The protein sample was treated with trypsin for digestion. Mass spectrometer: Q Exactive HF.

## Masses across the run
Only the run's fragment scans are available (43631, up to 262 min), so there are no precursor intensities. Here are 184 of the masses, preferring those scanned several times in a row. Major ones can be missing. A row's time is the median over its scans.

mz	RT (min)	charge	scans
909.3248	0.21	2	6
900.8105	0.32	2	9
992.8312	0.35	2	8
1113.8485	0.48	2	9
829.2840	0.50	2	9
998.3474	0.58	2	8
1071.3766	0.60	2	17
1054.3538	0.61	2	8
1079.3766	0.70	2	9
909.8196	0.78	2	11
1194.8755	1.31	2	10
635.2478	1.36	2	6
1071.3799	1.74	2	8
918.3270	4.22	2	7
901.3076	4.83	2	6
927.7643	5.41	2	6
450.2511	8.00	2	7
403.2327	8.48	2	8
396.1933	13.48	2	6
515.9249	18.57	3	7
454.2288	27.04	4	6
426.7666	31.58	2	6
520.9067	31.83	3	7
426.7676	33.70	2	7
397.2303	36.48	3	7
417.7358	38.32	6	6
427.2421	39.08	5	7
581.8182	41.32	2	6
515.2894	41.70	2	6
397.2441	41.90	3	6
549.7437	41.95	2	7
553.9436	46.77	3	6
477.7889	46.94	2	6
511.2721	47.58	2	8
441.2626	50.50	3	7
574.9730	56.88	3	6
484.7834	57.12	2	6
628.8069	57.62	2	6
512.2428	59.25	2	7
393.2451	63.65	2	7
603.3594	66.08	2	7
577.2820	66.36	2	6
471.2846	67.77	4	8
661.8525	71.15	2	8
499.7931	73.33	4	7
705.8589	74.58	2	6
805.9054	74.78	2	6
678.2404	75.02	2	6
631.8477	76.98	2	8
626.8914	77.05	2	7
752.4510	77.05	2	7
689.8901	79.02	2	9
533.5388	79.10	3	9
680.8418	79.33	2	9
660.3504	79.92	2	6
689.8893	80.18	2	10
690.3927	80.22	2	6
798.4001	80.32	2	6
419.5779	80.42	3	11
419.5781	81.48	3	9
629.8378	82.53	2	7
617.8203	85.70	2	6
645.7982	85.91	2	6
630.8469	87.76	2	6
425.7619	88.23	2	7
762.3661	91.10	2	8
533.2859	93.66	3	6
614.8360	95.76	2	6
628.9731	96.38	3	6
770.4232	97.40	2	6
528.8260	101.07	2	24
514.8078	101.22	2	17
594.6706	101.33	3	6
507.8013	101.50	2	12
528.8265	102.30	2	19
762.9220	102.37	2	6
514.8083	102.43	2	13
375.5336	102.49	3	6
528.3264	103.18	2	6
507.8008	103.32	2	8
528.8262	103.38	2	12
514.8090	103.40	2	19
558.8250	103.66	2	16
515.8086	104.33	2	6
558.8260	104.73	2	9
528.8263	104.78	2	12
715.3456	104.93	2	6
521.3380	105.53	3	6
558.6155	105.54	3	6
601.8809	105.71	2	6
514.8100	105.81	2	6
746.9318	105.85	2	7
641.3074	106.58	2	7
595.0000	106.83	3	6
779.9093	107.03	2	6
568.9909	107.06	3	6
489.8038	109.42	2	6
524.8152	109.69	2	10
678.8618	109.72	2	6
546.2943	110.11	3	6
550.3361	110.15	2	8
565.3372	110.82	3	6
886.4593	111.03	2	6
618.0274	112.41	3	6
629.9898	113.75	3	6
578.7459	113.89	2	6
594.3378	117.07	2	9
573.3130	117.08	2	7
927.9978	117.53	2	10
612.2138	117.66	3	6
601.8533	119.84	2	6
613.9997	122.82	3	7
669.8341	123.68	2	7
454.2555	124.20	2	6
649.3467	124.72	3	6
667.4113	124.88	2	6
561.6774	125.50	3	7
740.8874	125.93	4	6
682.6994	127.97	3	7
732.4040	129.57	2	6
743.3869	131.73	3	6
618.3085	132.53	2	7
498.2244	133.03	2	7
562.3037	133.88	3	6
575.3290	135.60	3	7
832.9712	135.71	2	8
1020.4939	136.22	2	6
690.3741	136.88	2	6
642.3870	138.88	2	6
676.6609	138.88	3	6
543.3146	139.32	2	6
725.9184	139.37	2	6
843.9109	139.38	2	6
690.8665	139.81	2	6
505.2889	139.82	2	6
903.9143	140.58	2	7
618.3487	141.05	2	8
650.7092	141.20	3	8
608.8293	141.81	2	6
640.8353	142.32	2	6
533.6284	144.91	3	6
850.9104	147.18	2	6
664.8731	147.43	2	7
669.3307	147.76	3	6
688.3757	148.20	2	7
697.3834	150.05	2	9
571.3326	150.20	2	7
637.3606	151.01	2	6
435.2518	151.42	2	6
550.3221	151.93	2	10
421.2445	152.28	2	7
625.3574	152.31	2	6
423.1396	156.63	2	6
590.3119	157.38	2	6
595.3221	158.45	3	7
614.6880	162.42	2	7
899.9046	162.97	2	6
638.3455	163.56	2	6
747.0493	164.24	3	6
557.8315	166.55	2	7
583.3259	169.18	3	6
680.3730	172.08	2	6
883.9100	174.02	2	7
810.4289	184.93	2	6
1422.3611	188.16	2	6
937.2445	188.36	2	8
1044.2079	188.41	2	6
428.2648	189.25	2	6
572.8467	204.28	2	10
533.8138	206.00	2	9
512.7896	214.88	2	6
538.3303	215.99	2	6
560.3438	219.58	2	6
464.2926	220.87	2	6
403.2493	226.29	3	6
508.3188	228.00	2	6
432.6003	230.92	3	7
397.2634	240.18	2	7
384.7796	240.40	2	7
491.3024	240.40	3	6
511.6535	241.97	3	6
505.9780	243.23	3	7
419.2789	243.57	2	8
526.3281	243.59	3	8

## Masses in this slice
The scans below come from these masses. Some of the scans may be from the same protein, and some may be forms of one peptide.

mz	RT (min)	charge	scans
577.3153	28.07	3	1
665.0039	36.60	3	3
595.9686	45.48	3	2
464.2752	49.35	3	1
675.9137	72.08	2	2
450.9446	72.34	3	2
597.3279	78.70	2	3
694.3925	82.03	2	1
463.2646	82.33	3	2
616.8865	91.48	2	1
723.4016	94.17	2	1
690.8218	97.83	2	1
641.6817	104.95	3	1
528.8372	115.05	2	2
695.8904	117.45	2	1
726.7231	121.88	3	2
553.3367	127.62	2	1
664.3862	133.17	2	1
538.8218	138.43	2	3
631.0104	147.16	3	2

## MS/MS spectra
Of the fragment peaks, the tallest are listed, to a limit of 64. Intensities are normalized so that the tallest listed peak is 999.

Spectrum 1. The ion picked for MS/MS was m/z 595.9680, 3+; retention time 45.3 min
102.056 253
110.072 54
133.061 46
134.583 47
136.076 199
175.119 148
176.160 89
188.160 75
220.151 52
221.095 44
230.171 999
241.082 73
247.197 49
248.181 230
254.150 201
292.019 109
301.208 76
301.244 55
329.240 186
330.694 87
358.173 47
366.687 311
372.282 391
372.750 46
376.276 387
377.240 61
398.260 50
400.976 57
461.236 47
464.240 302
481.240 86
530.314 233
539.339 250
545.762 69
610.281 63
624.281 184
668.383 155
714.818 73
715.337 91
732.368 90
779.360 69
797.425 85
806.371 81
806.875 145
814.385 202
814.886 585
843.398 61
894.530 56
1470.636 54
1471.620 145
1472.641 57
Likeliest peptide: [TMT6plex]-AC[Carbamidomethyl]RDQEEEYK[TMT6plex] (confident, 99%)
Ions assigned:
376.28 y(1)
539.34 y(2)
668.38 y(3)
797.43 y(4)
301.21 b(1)
461.24 b(2)
732.37 b(4)
366.69 b(4)++
624.28 b(8)++
715.34 b(4)-NH3
358.17 b(4)-NH3++
843.40 b(5)-NH3
102.06 immonium E
136.08 immonium Y
230.17 tag ion

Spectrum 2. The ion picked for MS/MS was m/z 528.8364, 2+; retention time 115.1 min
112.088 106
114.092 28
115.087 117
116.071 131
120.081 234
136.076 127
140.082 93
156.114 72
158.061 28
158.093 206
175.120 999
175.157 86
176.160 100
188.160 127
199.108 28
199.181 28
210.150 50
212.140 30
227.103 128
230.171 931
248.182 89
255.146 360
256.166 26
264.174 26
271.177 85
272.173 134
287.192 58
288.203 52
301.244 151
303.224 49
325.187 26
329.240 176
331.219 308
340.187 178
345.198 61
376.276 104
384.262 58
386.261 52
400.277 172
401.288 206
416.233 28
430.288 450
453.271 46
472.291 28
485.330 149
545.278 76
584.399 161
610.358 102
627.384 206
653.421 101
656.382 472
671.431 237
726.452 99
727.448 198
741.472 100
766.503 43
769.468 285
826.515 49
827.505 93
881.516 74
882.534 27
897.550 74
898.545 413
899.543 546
Likeliest peptide: [TMT6plex]-TVPELIR (probable, 90%)
Ions assigned:
175.12 y(1)
288.20 y(2)
401.29 y(3)
627.38 y(5)
726.45 y(6)
331.22 b(1)
430.29 b(2)
656.38 b(4)
769.47 b(5)
158.09 y(1)-NH3
271.18 y(2)-NH3
384.26 y(3)-NH3
610.36 y(5)-NH3
303.22 a(1)
741.47 a(5)
340.19 int PEL
453.27 int PELI
112.09 immonium R-NH3
230.17 tag ion

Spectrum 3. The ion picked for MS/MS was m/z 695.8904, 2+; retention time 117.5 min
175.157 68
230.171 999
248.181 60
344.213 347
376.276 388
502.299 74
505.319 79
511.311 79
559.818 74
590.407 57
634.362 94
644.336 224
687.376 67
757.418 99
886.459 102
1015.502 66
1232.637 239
Likeliest peptide: [TMT6plex]-NWNIEEK[TMT6plex] (confident, 99%)
Ions assigned:
376.28 y(1)
505.32 y(2)
634.36 y(3)
344.21 b(1)
644.34 b(3)
757.42 b(4)
886.46 b(5)
1015.50 b(6)
502.30 a(2)
687.38 precursor-NH3++
230.17 tag ion

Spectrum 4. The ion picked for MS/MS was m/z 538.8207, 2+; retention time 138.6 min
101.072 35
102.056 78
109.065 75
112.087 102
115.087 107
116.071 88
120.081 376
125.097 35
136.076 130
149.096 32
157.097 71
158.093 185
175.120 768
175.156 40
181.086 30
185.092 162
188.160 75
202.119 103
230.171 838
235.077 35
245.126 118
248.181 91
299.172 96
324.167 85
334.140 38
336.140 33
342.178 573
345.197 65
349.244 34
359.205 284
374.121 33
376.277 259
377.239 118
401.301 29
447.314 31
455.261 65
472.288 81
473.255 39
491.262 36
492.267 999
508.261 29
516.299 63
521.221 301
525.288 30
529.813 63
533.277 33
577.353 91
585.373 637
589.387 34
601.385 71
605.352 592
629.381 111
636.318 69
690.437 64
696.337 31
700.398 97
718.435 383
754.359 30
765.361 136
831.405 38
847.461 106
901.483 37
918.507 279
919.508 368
Likeliest peptide: [TMT6plex]-FDILPSR (confident, 98%)
Ions assigned:
175.12 y(1)
359.21 y(3)
472.29 y(4)
585.37 y(5)
700.40 y(6)
377.24 b(1)
492.27 b(2)
605.35 b(3)
718.44 b(4)
158.09 y(1)-NH3
245.13 y(2)-NH3
342.18 y(3)-NH3
455.26 y(4)-NH3
349.24 a(1)
577.35 a(3)
690.44 a(4)
529.81 precursor-H2O++
157.10 int PS-CO
185.09 int PS
112.09 immonium R-NH3
120.08 immonium F
230.17 tag ion

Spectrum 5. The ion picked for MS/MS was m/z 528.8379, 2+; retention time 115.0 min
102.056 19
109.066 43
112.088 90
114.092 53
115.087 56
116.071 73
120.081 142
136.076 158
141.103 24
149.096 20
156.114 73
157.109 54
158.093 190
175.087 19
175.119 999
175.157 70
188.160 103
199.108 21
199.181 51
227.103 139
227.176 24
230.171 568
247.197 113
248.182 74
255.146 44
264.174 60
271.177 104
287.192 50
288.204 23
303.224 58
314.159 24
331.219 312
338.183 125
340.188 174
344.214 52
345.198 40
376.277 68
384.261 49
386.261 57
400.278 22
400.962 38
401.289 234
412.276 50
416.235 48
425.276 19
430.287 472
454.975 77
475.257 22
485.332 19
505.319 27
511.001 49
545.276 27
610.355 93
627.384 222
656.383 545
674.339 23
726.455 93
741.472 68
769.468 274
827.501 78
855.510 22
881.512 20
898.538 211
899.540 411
Same precursor as scan 2 and at about the same time. Shared peaks include scan 2's b(2), b(4), b(5), y(1), y(2), y(3), y(5) and y(6).
Likeliest peptide: [TMT6plex]-TVPELIR (probable, 90%)
Ions assigned:
175.12 y(1)
288.20 y(2)
401.29 y(3)
627.38 y(5)
726.46 y(6)
331.22 b(1)
430.29 b(2)
656.38 b(4)
769.47 b(5)
157.11 y(1)-H2O
158.09 y(1)-NH3
271.18 y(2)-NH3
384.26 y(3)-NH3
610.36 y(5)-NH3
412.28 b(2)-H2O
303.22 a(1)
741.47 a(5)
199.11 int PE-CO
199.18 int LI-CO
227.10 int PE
227.18 int LI
340.19 int PEL
102.06 immonium E
112.09 immonium R-NH3
230.17 tag ion

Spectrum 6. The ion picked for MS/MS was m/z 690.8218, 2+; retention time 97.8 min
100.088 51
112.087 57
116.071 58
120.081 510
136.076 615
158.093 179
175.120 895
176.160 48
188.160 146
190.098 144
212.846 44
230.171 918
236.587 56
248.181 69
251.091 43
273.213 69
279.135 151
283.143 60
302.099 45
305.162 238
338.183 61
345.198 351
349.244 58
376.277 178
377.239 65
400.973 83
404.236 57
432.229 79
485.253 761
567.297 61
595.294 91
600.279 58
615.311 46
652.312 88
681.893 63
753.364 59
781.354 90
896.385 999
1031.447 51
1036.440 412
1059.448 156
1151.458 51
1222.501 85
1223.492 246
Likeliest peptide: [TMT6plex]-DSYGEDYFR (confident, 99%)
Ions assigned:
175.12 y(1)
485.25 y(3)
600.28 y(4)
1036.44 y(8)
345.20 b(1)
432.23 b(2)
595.29 b(3)
652.31 b(4)
781.35 b(5)
896.39 b(6)
1059.45 b(7)
158.09 y(1)-NH3
305.16 y(2)-NH3
404.24 a(2)
567.30 a(3)
753.36 a(5)
302.10 int GED
112.09 immonium R-NH3
120.08 immonium F
136.08 immonium Y
230.17 tag ion

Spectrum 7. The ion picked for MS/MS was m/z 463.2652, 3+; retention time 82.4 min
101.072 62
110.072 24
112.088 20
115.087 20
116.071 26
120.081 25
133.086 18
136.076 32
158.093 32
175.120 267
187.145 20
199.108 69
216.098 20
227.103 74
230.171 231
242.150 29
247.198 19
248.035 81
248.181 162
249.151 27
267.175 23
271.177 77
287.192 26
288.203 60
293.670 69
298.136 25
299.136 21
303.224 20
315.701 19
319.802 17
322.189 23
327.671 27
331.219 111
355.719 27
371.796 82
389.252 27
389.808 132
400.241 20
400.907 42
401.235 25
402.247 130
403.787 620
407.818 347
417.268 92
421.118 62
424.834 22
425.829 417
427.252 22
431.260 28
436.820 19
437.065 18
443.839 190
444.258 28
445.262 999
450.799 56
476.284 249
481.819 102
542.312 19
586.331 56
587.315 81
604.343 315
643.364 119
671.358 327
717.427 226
Likeliest peptide: [TMT6plex]-TNPEIQSTLR (confident, 99%)
Ions assigned:
175.12 y(1)
288.20 y(2)
389.25 y(3)
476.28 y(4)
604.34 y(5)
717.43 y(6)
331.22 b(1)
445.26 b(2)
542.31 b(3)
671.36 b(4)
158.09 y(1)-NH3
271.18 y(2)-NH3
586.33 y(5)-H2O
587.32 y(5)-NH3
293.67 y(5)-H2O++
427.25 b(2)-H2O
303.22 a(1)
417.27 a(2)
643.36 a(4)
199.11 int PE-CO
216.10 int QS
227.10 int PE
242.15 int IQ
101.07 immonium Q
112.09 immonium R-NH3
230.17 tag ion

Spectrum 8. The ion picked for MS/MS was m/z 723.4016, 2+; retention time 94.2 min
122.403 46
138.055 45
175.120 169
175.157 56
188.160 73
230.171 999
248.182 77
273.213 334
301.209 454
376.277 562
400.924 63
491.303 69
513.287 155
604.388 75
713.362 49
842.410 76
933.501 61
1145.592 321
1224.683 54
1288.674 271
Likeliest peptide: [TMT6plex]-APDAEELDK[TMT6plex] (confident, 99%)
Ions assigned:
376.28 y(1)
491.30 y(2)
604.39 y(3)
1145.59 y(8)
301.21 b(1)
513.29 b(3)
713.36 b(5)
842.41 b(6)
273.21 a(1)
230.17 tag ion

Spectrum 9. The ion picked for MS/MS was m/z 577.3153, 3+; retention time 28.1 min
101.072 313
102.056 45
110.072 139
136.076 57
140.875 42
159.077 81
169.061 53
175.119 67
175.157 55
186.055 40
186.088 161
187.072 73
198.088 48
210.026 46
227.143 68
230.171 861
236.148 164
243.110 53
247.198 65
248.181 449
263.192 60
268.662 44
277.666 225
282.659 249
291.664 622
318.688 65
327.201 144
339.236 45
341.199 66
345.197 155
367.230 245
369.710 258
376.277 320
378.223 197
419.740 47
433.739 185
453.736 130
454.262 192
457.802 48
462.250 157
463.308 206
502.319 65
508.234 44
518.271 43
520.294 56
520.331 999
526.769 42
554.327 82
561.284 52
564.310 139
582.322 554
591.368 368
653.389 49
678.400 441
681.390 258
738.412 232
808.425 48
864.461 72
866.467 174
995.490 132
Likeliest peptide: [TMT6plex]-HSQVGQGESAGSK[TMT6plex] (confident, 99%)
Ions assigned:
376.28 y(1)
463.31 y(2)
520.33 y(3)
591.37 y(4)
678.40 y(5)
864.46 y(7)
367.23 b(1)
454.26 b(2)
582.32 b(3)
291.66 b(3)++
681.39 b(4)
341.20 b(4)++
738.41 b(5)
369.71 b(5)++
866.47 b(6)
433.74 b(6)++
462.25 b(7)++
526.77 b(8)++
502.32 y(3)-H2O
564.31 b(3)-H2O
282.66 b(3)-H2O++
453.74 b(7)-NH3++
561.28 b(9)-H2O++
339.24 a(1)
554.33 a(3)
159.08 int SA
169.06 int GE-H2O
186.09 int GQ
187.07 int GE
243.11 int GQG
101.07 immonium Q
102.06 immonium E
110.07 immonium H
230.17 tag ion

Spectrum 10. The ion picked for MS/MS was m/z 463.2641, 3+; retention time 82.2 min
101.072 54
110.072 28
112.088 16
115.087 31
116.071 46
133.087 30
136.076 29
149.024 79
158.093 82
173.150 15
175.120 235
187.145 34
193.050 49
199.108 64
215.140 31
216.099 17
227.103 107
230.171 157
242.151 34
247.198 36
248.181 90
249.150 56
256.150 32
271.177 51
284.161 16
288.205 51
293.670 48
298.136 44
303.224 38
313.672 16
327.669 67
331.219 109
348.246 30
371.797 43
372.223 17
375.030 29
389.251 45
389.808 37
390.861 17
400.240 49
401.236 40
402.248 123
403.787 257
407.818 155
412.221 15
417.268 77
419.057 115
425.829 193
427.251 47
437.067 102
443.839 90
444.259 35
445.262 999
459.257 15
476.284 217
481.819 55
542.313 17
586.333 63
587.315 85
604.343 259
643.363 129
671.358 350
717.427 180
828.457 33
The same precursor as scan 7 and at about the same time. Shared peaks include scan 7's b(3), b(4), y(1), y(2), y(3), y(4), y(5) and y(6).
Likeliest peptide: [TMT6plex]-TNPEIQSTLR (confident, 99%)
Ions assigned:
175.12 y(1)
288.21 y(2)
389.25 y(3)
476.28 y(4)
604.34 y(5)
717.43 y(6)
331.22 b(1)
445.26 b(2)
542.31 b(3)
671.36 b(4)
158.09 y(1)-NH3
271.18 y(2)-NH3
372.22 y(3)-NH3
459.26 y(4)-NH3
586.33 y(5)-H2O
587.32 y(5)-NH3
293.67 y(5)-H2O++
828.46 y(7)-H2O
427.25 b(2)-H2O
303.22 a(1)
417.27 a(2)
643.36 a(4)
187.15 int TL-CO
199.11 int PE-CO
215.14 int TL
216.10 int QS
227.10 int PE
242.15 int IQ
101.07 immonium Q
112.09 immonium R-NH3
230.17 tag ion

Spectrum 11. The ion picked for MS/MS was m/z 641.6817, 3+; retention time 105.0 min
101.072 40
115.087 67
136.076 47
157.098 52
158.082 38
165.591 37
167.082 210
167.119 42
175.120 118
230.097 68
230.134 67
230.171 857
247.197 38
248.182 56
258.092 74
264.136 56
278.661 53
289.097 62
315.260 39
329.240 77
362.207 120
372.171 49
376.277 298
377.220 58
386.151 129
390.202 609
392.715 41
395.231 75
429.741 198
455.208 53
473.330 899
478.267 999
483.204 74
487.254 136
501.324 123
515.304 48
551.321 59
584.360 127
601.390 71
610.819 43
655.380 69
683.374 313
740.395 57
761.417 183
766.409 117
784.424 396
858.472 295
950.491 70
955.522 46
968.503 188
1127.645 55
Likeliest peptide: [TMT6plex]-C[Carbamidomethyl]PPVTPSPPC[Carbamidomethyl]QPK[TMT6plex] (confident, 99%)
Ions assigned:
376.28 y(1)
473.33 y(2)
601.39 y(3)
761.42 y(4)
858.47 y(5)
429.74 y(5)++
955.52 y(6)
478.27 y(6)++
390.20 b(1)
487.25 b(2)
683.37 b(4)
784.42 b(5)
968.50 b(7)
584.36 y(3)-NH3
766.41 b(5)-H2O
950.49 b(7)-H2O
362.21 a(1)
655.38 a(4)
230.10 int PC[Carbamidomethyl]-CO
258.09 int PC[Carbamidomethyl]
289.10 int C[Carbamidomethyl]Q
386.15 int PC[Carbamidomethyl]Q
395.23 int PPVT
483.20 int PPC[Carbamidomethyl]Q
101.07 immonium Q
230.17 tag ion

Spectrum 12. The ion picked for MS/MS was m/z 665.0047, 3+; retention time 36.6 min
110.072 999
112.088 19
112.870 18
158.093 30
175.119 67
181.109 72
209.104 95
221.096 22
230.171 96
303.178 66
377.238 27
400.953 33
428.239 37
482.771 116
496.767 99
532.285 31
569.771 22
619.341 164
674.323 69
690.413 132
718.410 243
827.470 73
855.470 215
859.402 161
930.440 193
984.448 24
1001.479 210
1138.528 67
Likeliest peptide: [TMT6plex]-FGQGVHHAAGQAGNEAGR (confident, 99%)
Ions assigned:
175.12 y(1)
303.18 y(3)
674.32 y(7)
859.40 y(9)
930.44 y(10)
1001.48 y(11)
1138.53 y(12)
569.77 y(12)++
377.24 b(1)
619.34 b(4)
718.41 b(5)
855.47 b(6)
428.24 b(6)++
496.77 b(7)++
532.29 b(8)++
158.09 y(1)-NH3
984.45 y(11)-NH3
690.41 a(5)
827.47 a(6)
181.11 int HA-CO
209.10 int HA
110.07 immonium H
112.09 immonium R-NH3
230.17 tag ion

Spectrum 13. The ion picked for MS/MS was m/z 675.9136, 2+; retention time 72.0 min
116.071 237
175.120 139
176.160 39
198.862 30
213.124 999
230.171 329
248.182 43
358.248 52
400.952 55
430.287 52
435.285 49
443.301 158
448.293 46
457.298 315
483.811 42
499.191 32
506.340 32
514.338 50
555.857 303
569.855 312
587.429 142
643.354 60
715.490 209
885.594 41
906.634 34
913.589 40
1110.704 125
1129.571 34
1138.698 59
Likeliest peptide: [TMT6plex]-K[TMT6plex]QPTPQPP (confident, 98%)
Ions assigned:
116.07 y(1)
213.12 y(2)
587.43 b(1)
715.49 b(2)
913.59 b(4)
457.30 b(4)++
1138.70 b(6)
569.86 b(6)++
448.29 b(4)-H2O++
885.59 a(4)
1110.70 a(6)
230.17 tag ion

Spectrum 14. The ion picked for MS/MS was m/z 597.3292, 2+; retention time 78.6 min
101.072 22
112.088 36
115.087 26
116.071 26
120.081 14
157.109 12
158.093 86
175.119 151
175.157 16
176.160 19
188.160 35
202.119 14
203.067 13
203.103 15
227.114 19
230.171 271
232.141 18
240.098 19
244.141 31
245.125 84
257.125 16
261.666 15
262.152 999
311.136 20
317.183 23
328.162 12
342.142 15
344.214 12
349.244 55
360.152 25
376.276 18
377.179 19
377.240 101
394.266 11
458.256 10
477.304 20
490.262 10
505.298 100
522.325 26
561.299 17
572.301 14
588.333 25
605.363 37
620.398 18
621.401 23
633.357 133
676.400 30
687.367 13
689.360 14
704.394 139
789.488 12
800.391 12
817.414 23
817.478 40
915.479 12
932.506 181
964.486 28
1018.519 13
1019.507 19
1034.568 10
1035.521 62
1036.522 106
Likeliest peptide: [TMT6plex]-FQQAIDSR (confident, 99%)
Ions assigned:
175.12 y(1)
262.15 y(2)
377.18 y(3)
490.26 y(4)
561.30 y(5)
689.36 y(6)
817.41 y(7)
377.24 b(1)
505.30 b(2)
633.36 b(3)
704.39 b(4)
817.48 b(5)
932.51 b(6)
157.11 y(1)-H2O
158.09 y(1)-NH3
244.14 y(2)-H2O
245.13 y(2)-NH3
360.15 y(3)-NH3
800.39 y(7)-NH3
687.37 b(4)-NH3
915.48 b(6)-NH3
349.24 a(1)
477.30 a(2)
605.36 a(3)
676.40 a(4)
789.49 a(5)
203.07 int DS
257.13 int QQ
328.16 int QQA
101.07 immonium Q
112.09 immonium R-NH3
120.08 immonium F
230.17 tag ion

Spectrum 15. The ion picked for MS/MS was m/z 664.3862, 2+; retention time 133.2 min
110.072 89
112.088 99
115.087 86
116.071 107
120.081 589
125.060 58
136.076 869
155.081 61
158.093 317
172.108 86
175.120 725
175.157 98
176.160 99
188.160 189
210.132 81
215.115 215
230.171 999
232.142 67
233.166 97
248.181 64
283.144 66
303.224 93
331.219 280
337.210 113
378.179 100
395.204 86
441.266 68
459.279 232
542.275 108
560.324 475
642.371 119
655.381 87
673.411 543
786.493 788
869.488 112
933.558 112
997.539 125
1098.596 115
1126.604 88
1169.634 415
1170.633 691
Likeliest peptide: [TMT6plex]-TQTILFYGR (confident, 99%)
Ions assigned:
175.12 y(1)
232.14 y(2)
395.20 y(3)
542.28 y(4)
869.49 y(7)
997.54 y(8)
331.22 b(1)
459.28 b(2)
560.32 b(3)
673.41 b(4)
786.49 b(5)
933.56 b(6)
158.09 y(1)-NH3
215.12 y(2)-NH3
378.18 y(3)-NH3
441.27 b(2)-H2O
303.22 a(1)
655.38 precursor-H2O++
112.09 immonium R-NH3
120.08 immonium F
136.08 immonium Y
230.17 tag ion

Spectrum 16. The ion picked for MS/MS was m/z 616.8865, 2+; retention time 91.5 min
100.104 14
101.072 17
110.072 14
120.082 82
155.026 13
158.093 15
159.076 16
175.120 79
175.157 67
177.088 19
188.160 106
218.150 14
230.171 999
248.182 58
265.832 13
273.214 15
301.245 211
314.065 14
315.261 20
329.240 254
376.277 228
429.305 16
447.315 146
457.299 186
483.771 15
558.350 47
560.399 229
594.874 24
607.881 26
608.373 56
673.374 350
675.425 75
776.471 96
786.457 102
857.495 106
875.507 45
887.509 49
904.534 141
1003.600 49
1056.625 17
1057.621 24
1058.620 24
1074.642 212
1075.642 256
Likeliest peptide: [TMT6plex]-VQTDLAK[TMT6plex] (confident, 99%)
Ions assigned:
376.28 y(1)
447.32 y(2)
560.40 y(3)
675.43 y(4)
776.47 y(5)
904.53 y(6)
329.24 b(1)
457.30 b(2)
558.35 b(3)
673.37 b(4)
786.46 b(5)
857.50 b(6)
887.51 y(6)-NH3
301.25 a(1)
429.31 a(2)
607.88 precursor-H2O++
608.37 precursor-NH3++
101.07 immonium Q
230.17 tag ion

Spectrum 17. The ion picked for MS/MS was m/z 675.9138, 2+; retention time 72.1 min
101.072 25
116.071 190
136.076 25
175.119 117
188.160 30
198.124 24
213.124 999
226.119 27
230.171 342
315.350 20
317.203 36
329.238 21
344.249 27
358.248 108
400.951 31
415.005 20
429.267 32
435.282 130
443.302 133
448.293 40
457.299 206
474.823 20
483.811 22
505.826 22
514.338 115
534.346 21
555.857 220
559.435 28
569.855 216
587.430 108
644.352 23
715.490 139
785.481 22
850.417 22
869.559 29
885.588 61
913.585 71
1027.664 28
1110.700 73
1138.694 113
Same precursor as scan 13 and at about the same time. Shared peaks include that scan's b(1), b(2), b(4), b(4)++, b(6), b(6)++, y(1) and y(2).
Likeliest peptide: [TMT6plex]-K[TMT6plex]QPTPQPP (confident, 99%)
Ions assigned:
116.07 y(1)
213.12 y(2)
587.43 b(1)
715.49 b(2)
913.59 b(4)
457.30 b(4)++
505.83 b(5)++
1138.69 b(6)
569.86 b(6)++
448.29 b(4)-H2O++
559.44 a(1)
1110.70 a(6)
198.12 int QP-CO
226.12 int QP
101.07 immonium Q
230.17 tag ion

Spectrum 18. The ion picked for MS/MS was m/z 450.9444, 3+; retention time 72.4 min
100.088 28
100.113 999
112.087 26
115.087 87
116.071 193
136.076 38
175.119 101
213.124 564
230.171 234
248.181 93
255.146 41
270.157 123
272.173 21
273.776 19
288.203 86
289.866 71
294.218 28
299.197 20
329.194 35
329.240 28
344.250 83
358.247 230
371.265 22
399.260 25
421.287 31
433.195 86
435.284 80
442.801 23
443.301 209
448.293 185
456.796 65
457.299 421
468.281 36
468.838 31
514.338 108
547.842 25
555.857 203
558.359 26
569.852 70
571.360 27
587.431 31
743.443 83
Same neutral mass as scan 13, at another charge and at about the same time. Recurring here: that scan's b(1), b(4)++, b(6)++, y(1) and y(2).
Likeliest peptide: [TMT6plex]-K[TMT6plex]QPTPQPP (probable, 95%)
Ions assigned:
116.07 y(1)
213.12 y(2)
587.43 b(1)
294.22 b(1)++
358.25 b(2)++
457.30 b(4)++
569.85 b(6)++
448.29 b(4)-H2O++
230.17 tag ion

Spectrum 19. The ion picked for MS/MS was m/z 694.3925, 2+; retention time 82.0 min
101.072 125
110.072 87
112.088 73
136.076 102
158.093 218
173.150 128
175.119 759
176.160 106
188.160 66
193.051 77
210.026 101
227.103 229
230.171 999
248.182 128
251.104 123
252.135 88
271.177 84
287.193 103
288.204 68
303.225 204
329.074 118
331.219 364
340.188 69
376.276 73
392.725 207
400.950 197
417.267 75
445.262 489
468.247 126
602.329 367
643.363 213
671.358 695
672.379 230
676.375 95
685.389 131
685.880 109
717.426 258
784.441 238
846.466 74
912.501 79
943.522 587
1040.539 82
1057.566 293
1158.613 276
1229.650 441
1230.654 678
Same neutral mass as scan 10, in a different charge state and at about the same time. Shared peaks include that scan's b(1), b(2), b(4), y(1), y(2) and y(6).
Likeliest peptide: [TMT6plex]-TNPEIQSTLR (confident, 99%)
Ions assigned:
175.12 y(1)
288.20 y(2)
717.43 y(6)
846.47 y(7)
943.52 y(8)
1057.57 y(9)
331.22 b(1)
445.26 b(2)
671.36 b(4)
784.44 b(5)
912.50 b(6)
158.09 y(1)-NH3
271.18 y(2)-NH3
1040.54 y(9)-NH3
303.23 a(1)
417.27 a(2)
643.36 a(4)
685.39 precursor-H2O++
685.88 precursor-NH3++
227.10 int PE
340.19 int PEI
468.25 int PEIQ
101.07 immonium Q
112.09 immonium R-NH3
230.17 tag ion

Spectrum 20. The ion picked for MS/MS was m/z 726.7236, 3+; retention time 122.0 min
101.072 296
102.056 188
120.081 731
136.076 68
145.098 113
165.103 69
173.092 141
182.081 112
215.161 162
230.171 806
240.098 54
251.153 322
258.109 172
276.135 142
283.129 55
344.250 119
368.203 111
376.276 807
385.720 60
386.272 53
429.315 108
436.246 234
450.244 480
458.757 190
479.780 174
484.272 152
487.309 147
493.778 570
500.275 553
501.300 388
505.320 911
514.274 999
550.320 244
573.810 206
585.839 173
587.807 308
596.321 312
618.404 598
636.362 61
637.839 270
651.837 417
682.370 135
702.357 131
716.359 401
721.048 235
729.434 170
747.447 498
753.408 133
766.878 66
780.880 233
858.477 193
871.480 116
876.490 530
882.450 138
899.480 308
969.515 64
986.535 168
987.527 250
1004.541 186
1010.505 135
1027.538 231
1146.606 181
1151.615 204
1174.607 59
Likeliest peptide: [TMT6plex]-RDPTAEQFQEELEK[TMT6plex] (confident, 99%)
Ions assigned:
376.28 y(1)
505.32 y(2)
618.40 y(3)
747.45 y(4)
876.49 y(5)
1004.54 y(6)
1151.62 y(7)
386.27 b(1)
501.30 b(2)
251.15 b(2)++
385.72 b(5)++
899.48 b(6)
450.24 b(6)++
1027.54 b(7)
514.27 b(7)++
1174.61 b(8)
587.81 b(8)++
651.84 b(9)++
716.36 b(10)++
780.88 b(11)++
487.31 y(2)-H2O
729.43 y(4)-H2O
858.48 y(5)-H2O
986.54 y(6)-H2O
987.53 y(6)-NH3
493.78 y(6)-H2O++
484.27 b(2)-NH3
682.37 b(4)-NH3
753.41 b(5)-NH3
882.45 b(6)-NH3
1010.51 b(7)-NH3
871.48 a(6)
1146.61 a(8)
721.05 precursor-NH3+++
145.10 int TA-CO
173.09 int TA
240.10 int EQ-H2O
258.11 int EQ
276.14 int QF
101.07 immonium Q
102.06 immonium E
120.08 immonium F
230.17 tag ion

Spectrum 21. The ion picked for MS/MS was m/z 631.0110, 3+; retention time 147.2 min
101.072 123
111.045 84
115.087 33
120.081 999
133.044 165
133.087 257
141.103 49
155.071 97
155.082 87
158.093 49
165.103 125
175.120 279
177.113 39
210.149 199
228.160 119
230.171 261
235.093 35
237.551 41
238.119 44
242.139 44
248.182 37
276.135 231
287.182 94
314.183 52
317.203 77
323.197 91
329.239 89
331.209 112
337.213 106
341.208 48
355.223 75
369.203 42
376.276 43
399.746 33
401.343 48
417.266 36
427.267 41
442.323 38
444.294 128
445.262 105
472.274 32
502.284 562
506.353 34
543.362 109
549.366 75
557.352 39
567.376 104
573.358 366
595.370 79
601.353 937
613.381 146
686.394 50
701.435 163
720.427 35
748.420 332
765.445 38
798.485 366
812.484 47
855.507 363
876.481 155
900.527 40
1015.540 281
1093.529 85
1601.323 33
Likeliest peptide: [TMT6plex]-SQGVFQC[Carbamidomethyl]GPASVIGVR (confident, 99%)
Ions assigned:
175.12 y(1)
331.21 y(3)
444.29 y(4)
543.36 y(5)
701.44 y(7)
798.49 y(8)
399.75 y(8)++
855.51 y(9)
1015.54 y(10)
317.20 b(1)
445.26 b(2)
502.28 b(3)
601.35 b(4)
748.42 b(5)
876.48 b(6)
1093.53 b(8)
158.09 y(1)-NH3
314.18 y(3)-NH3
427.27 y(4)-NH3
417.27 a(2)
573.36 a(4)
720.43 a(5)
155.08 int GP
276.14 int FQ
101.07 immonium Q
120.08 immonium F
133.04 immonium C(cam)
230.17 tag ion

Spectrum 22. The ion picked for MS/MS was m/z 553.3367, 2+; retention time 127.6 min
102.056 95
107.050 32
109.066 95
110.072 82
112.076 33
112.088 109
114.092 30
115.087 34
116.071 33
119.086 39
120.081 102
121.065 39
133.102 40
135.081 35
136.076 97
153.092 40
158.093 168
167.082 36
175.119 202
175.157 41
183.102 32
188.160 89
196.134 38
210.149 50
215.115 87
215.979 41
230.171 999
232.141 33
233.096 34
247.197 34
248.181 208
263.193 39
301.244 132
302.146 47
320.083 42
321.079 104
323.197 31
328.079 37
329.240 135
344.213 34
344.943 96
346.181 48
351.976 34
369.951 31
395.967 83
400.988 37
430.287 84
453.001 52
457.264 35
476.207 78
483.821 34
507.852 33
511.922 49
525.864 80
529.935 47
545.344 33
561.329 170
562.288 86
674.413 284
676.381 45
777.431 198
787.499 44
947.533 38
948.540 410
Likeliest peptide: [TMT6plex]-VTMLISGR (confident, 99%)
Ions assigned:
175.12 y(1)
232.14 y(2)
545.34 y(5)
676.38 y(6)
777.43 y(7)
329.24 b(1)
430.29 b(2)
561.33 b(3)
674.41 b(4)
787.50 b(5)
158.09 y(1)-NH3
215.12 y(2)-NH3
302.15 y(3)-NH3
301.24 a(1)
346.18 int TML
112.09 immonium R-NH3
230.17 tag ion

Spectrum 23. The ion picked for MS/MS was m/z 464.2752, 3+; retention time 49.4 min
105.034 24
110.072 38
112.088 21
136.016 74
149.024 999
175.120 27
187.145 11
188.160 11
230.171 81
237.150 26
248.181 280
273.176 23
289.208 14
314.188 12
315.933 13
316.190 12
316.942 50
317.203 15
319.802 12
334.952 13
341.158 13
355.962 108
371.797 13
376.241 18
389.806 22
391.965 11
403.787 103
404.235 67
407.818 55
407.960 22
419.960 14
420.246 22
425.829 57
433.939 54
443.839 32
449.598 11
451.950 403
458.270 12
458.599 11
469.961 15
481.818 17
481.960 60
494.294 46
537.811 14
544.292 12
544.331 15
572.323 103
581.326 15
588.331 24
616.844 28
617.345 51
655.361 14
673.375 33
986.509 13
Likeliest peptide: [TMT6plex]-SSPATADK[TMT6plex]R (probable, 90%)
Ions assigned:
175.12 y(1)
494.29 y(7)++
537.81 y(8)++
317.20 b(1)
404.24 b(2)
572.32 b(4)
673.38 b(5)
655.36 b(5)-H2O
289.21 a(1)
376.24 a(2)
544.33 a(4)
458.27 precursor-H2O+++
458.60 precursor-NH3+++
112.09 immonium R-NH3
230.17 tag ion

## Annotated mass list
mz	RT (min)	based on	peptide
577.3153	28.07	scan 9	[TMT6plex]-HSQVGQGESAGSK[TMT6plex]
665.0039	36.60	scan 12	[TMT6plex]-FGQGVHHAAGQAGNEAGR
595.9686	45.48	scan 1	[TMT6plex]-AC[Carbamidomethyl]RDQEEEYK[TMT6plex]
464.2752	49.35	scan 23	[TMT6plex]-SSPATADK[TMT6plex]R
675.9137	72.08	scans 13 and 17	[TMT6plex]-K[TMT6plex]QPTPQPP
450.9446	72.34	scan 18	[TMT6plex]-K[TMT6plex]QPTPQPP
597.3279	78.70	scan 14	[TMT6plex]-FQQAIDSR
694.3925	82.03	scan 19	[TMT6plex]-TNPEIQSTLR
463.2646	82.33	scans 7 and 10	[TMT6plex]-TNPEIQSTLR
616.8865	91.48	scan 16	[TMT6plex]-VQTDLAK[TMT6plex]
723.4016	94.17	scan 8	[TMT6plex]-APDAEELDK[TMT6plex]
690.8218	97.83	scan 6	[TMT6plex]-DSYGEDYFR
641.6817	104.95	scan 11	[TMT6plex]-C[Carbamidomethyl]PPVTPSPPC[Carbamidomethyl]QPK[TMT6plex]
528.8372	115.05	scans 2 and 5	[TMT6plex]-TVPELIR
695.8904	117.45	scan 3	[TMT6plex]-NWNIEEK[TMT6plex]
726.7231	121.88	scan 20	[TMT6plex]-RDPTAEQFQEELEK[TMT6plex]
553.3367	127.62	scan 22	[TMT6plex]-VTMLISGR
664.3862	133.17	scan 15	[TMT6plex]-TQTILFYGR
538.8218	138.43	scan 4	[TMT6plex]-FDILPSR
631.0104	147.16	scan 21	[TMT6plex]-SQGVFQC[Carbamidomethyl]GPASVIGVR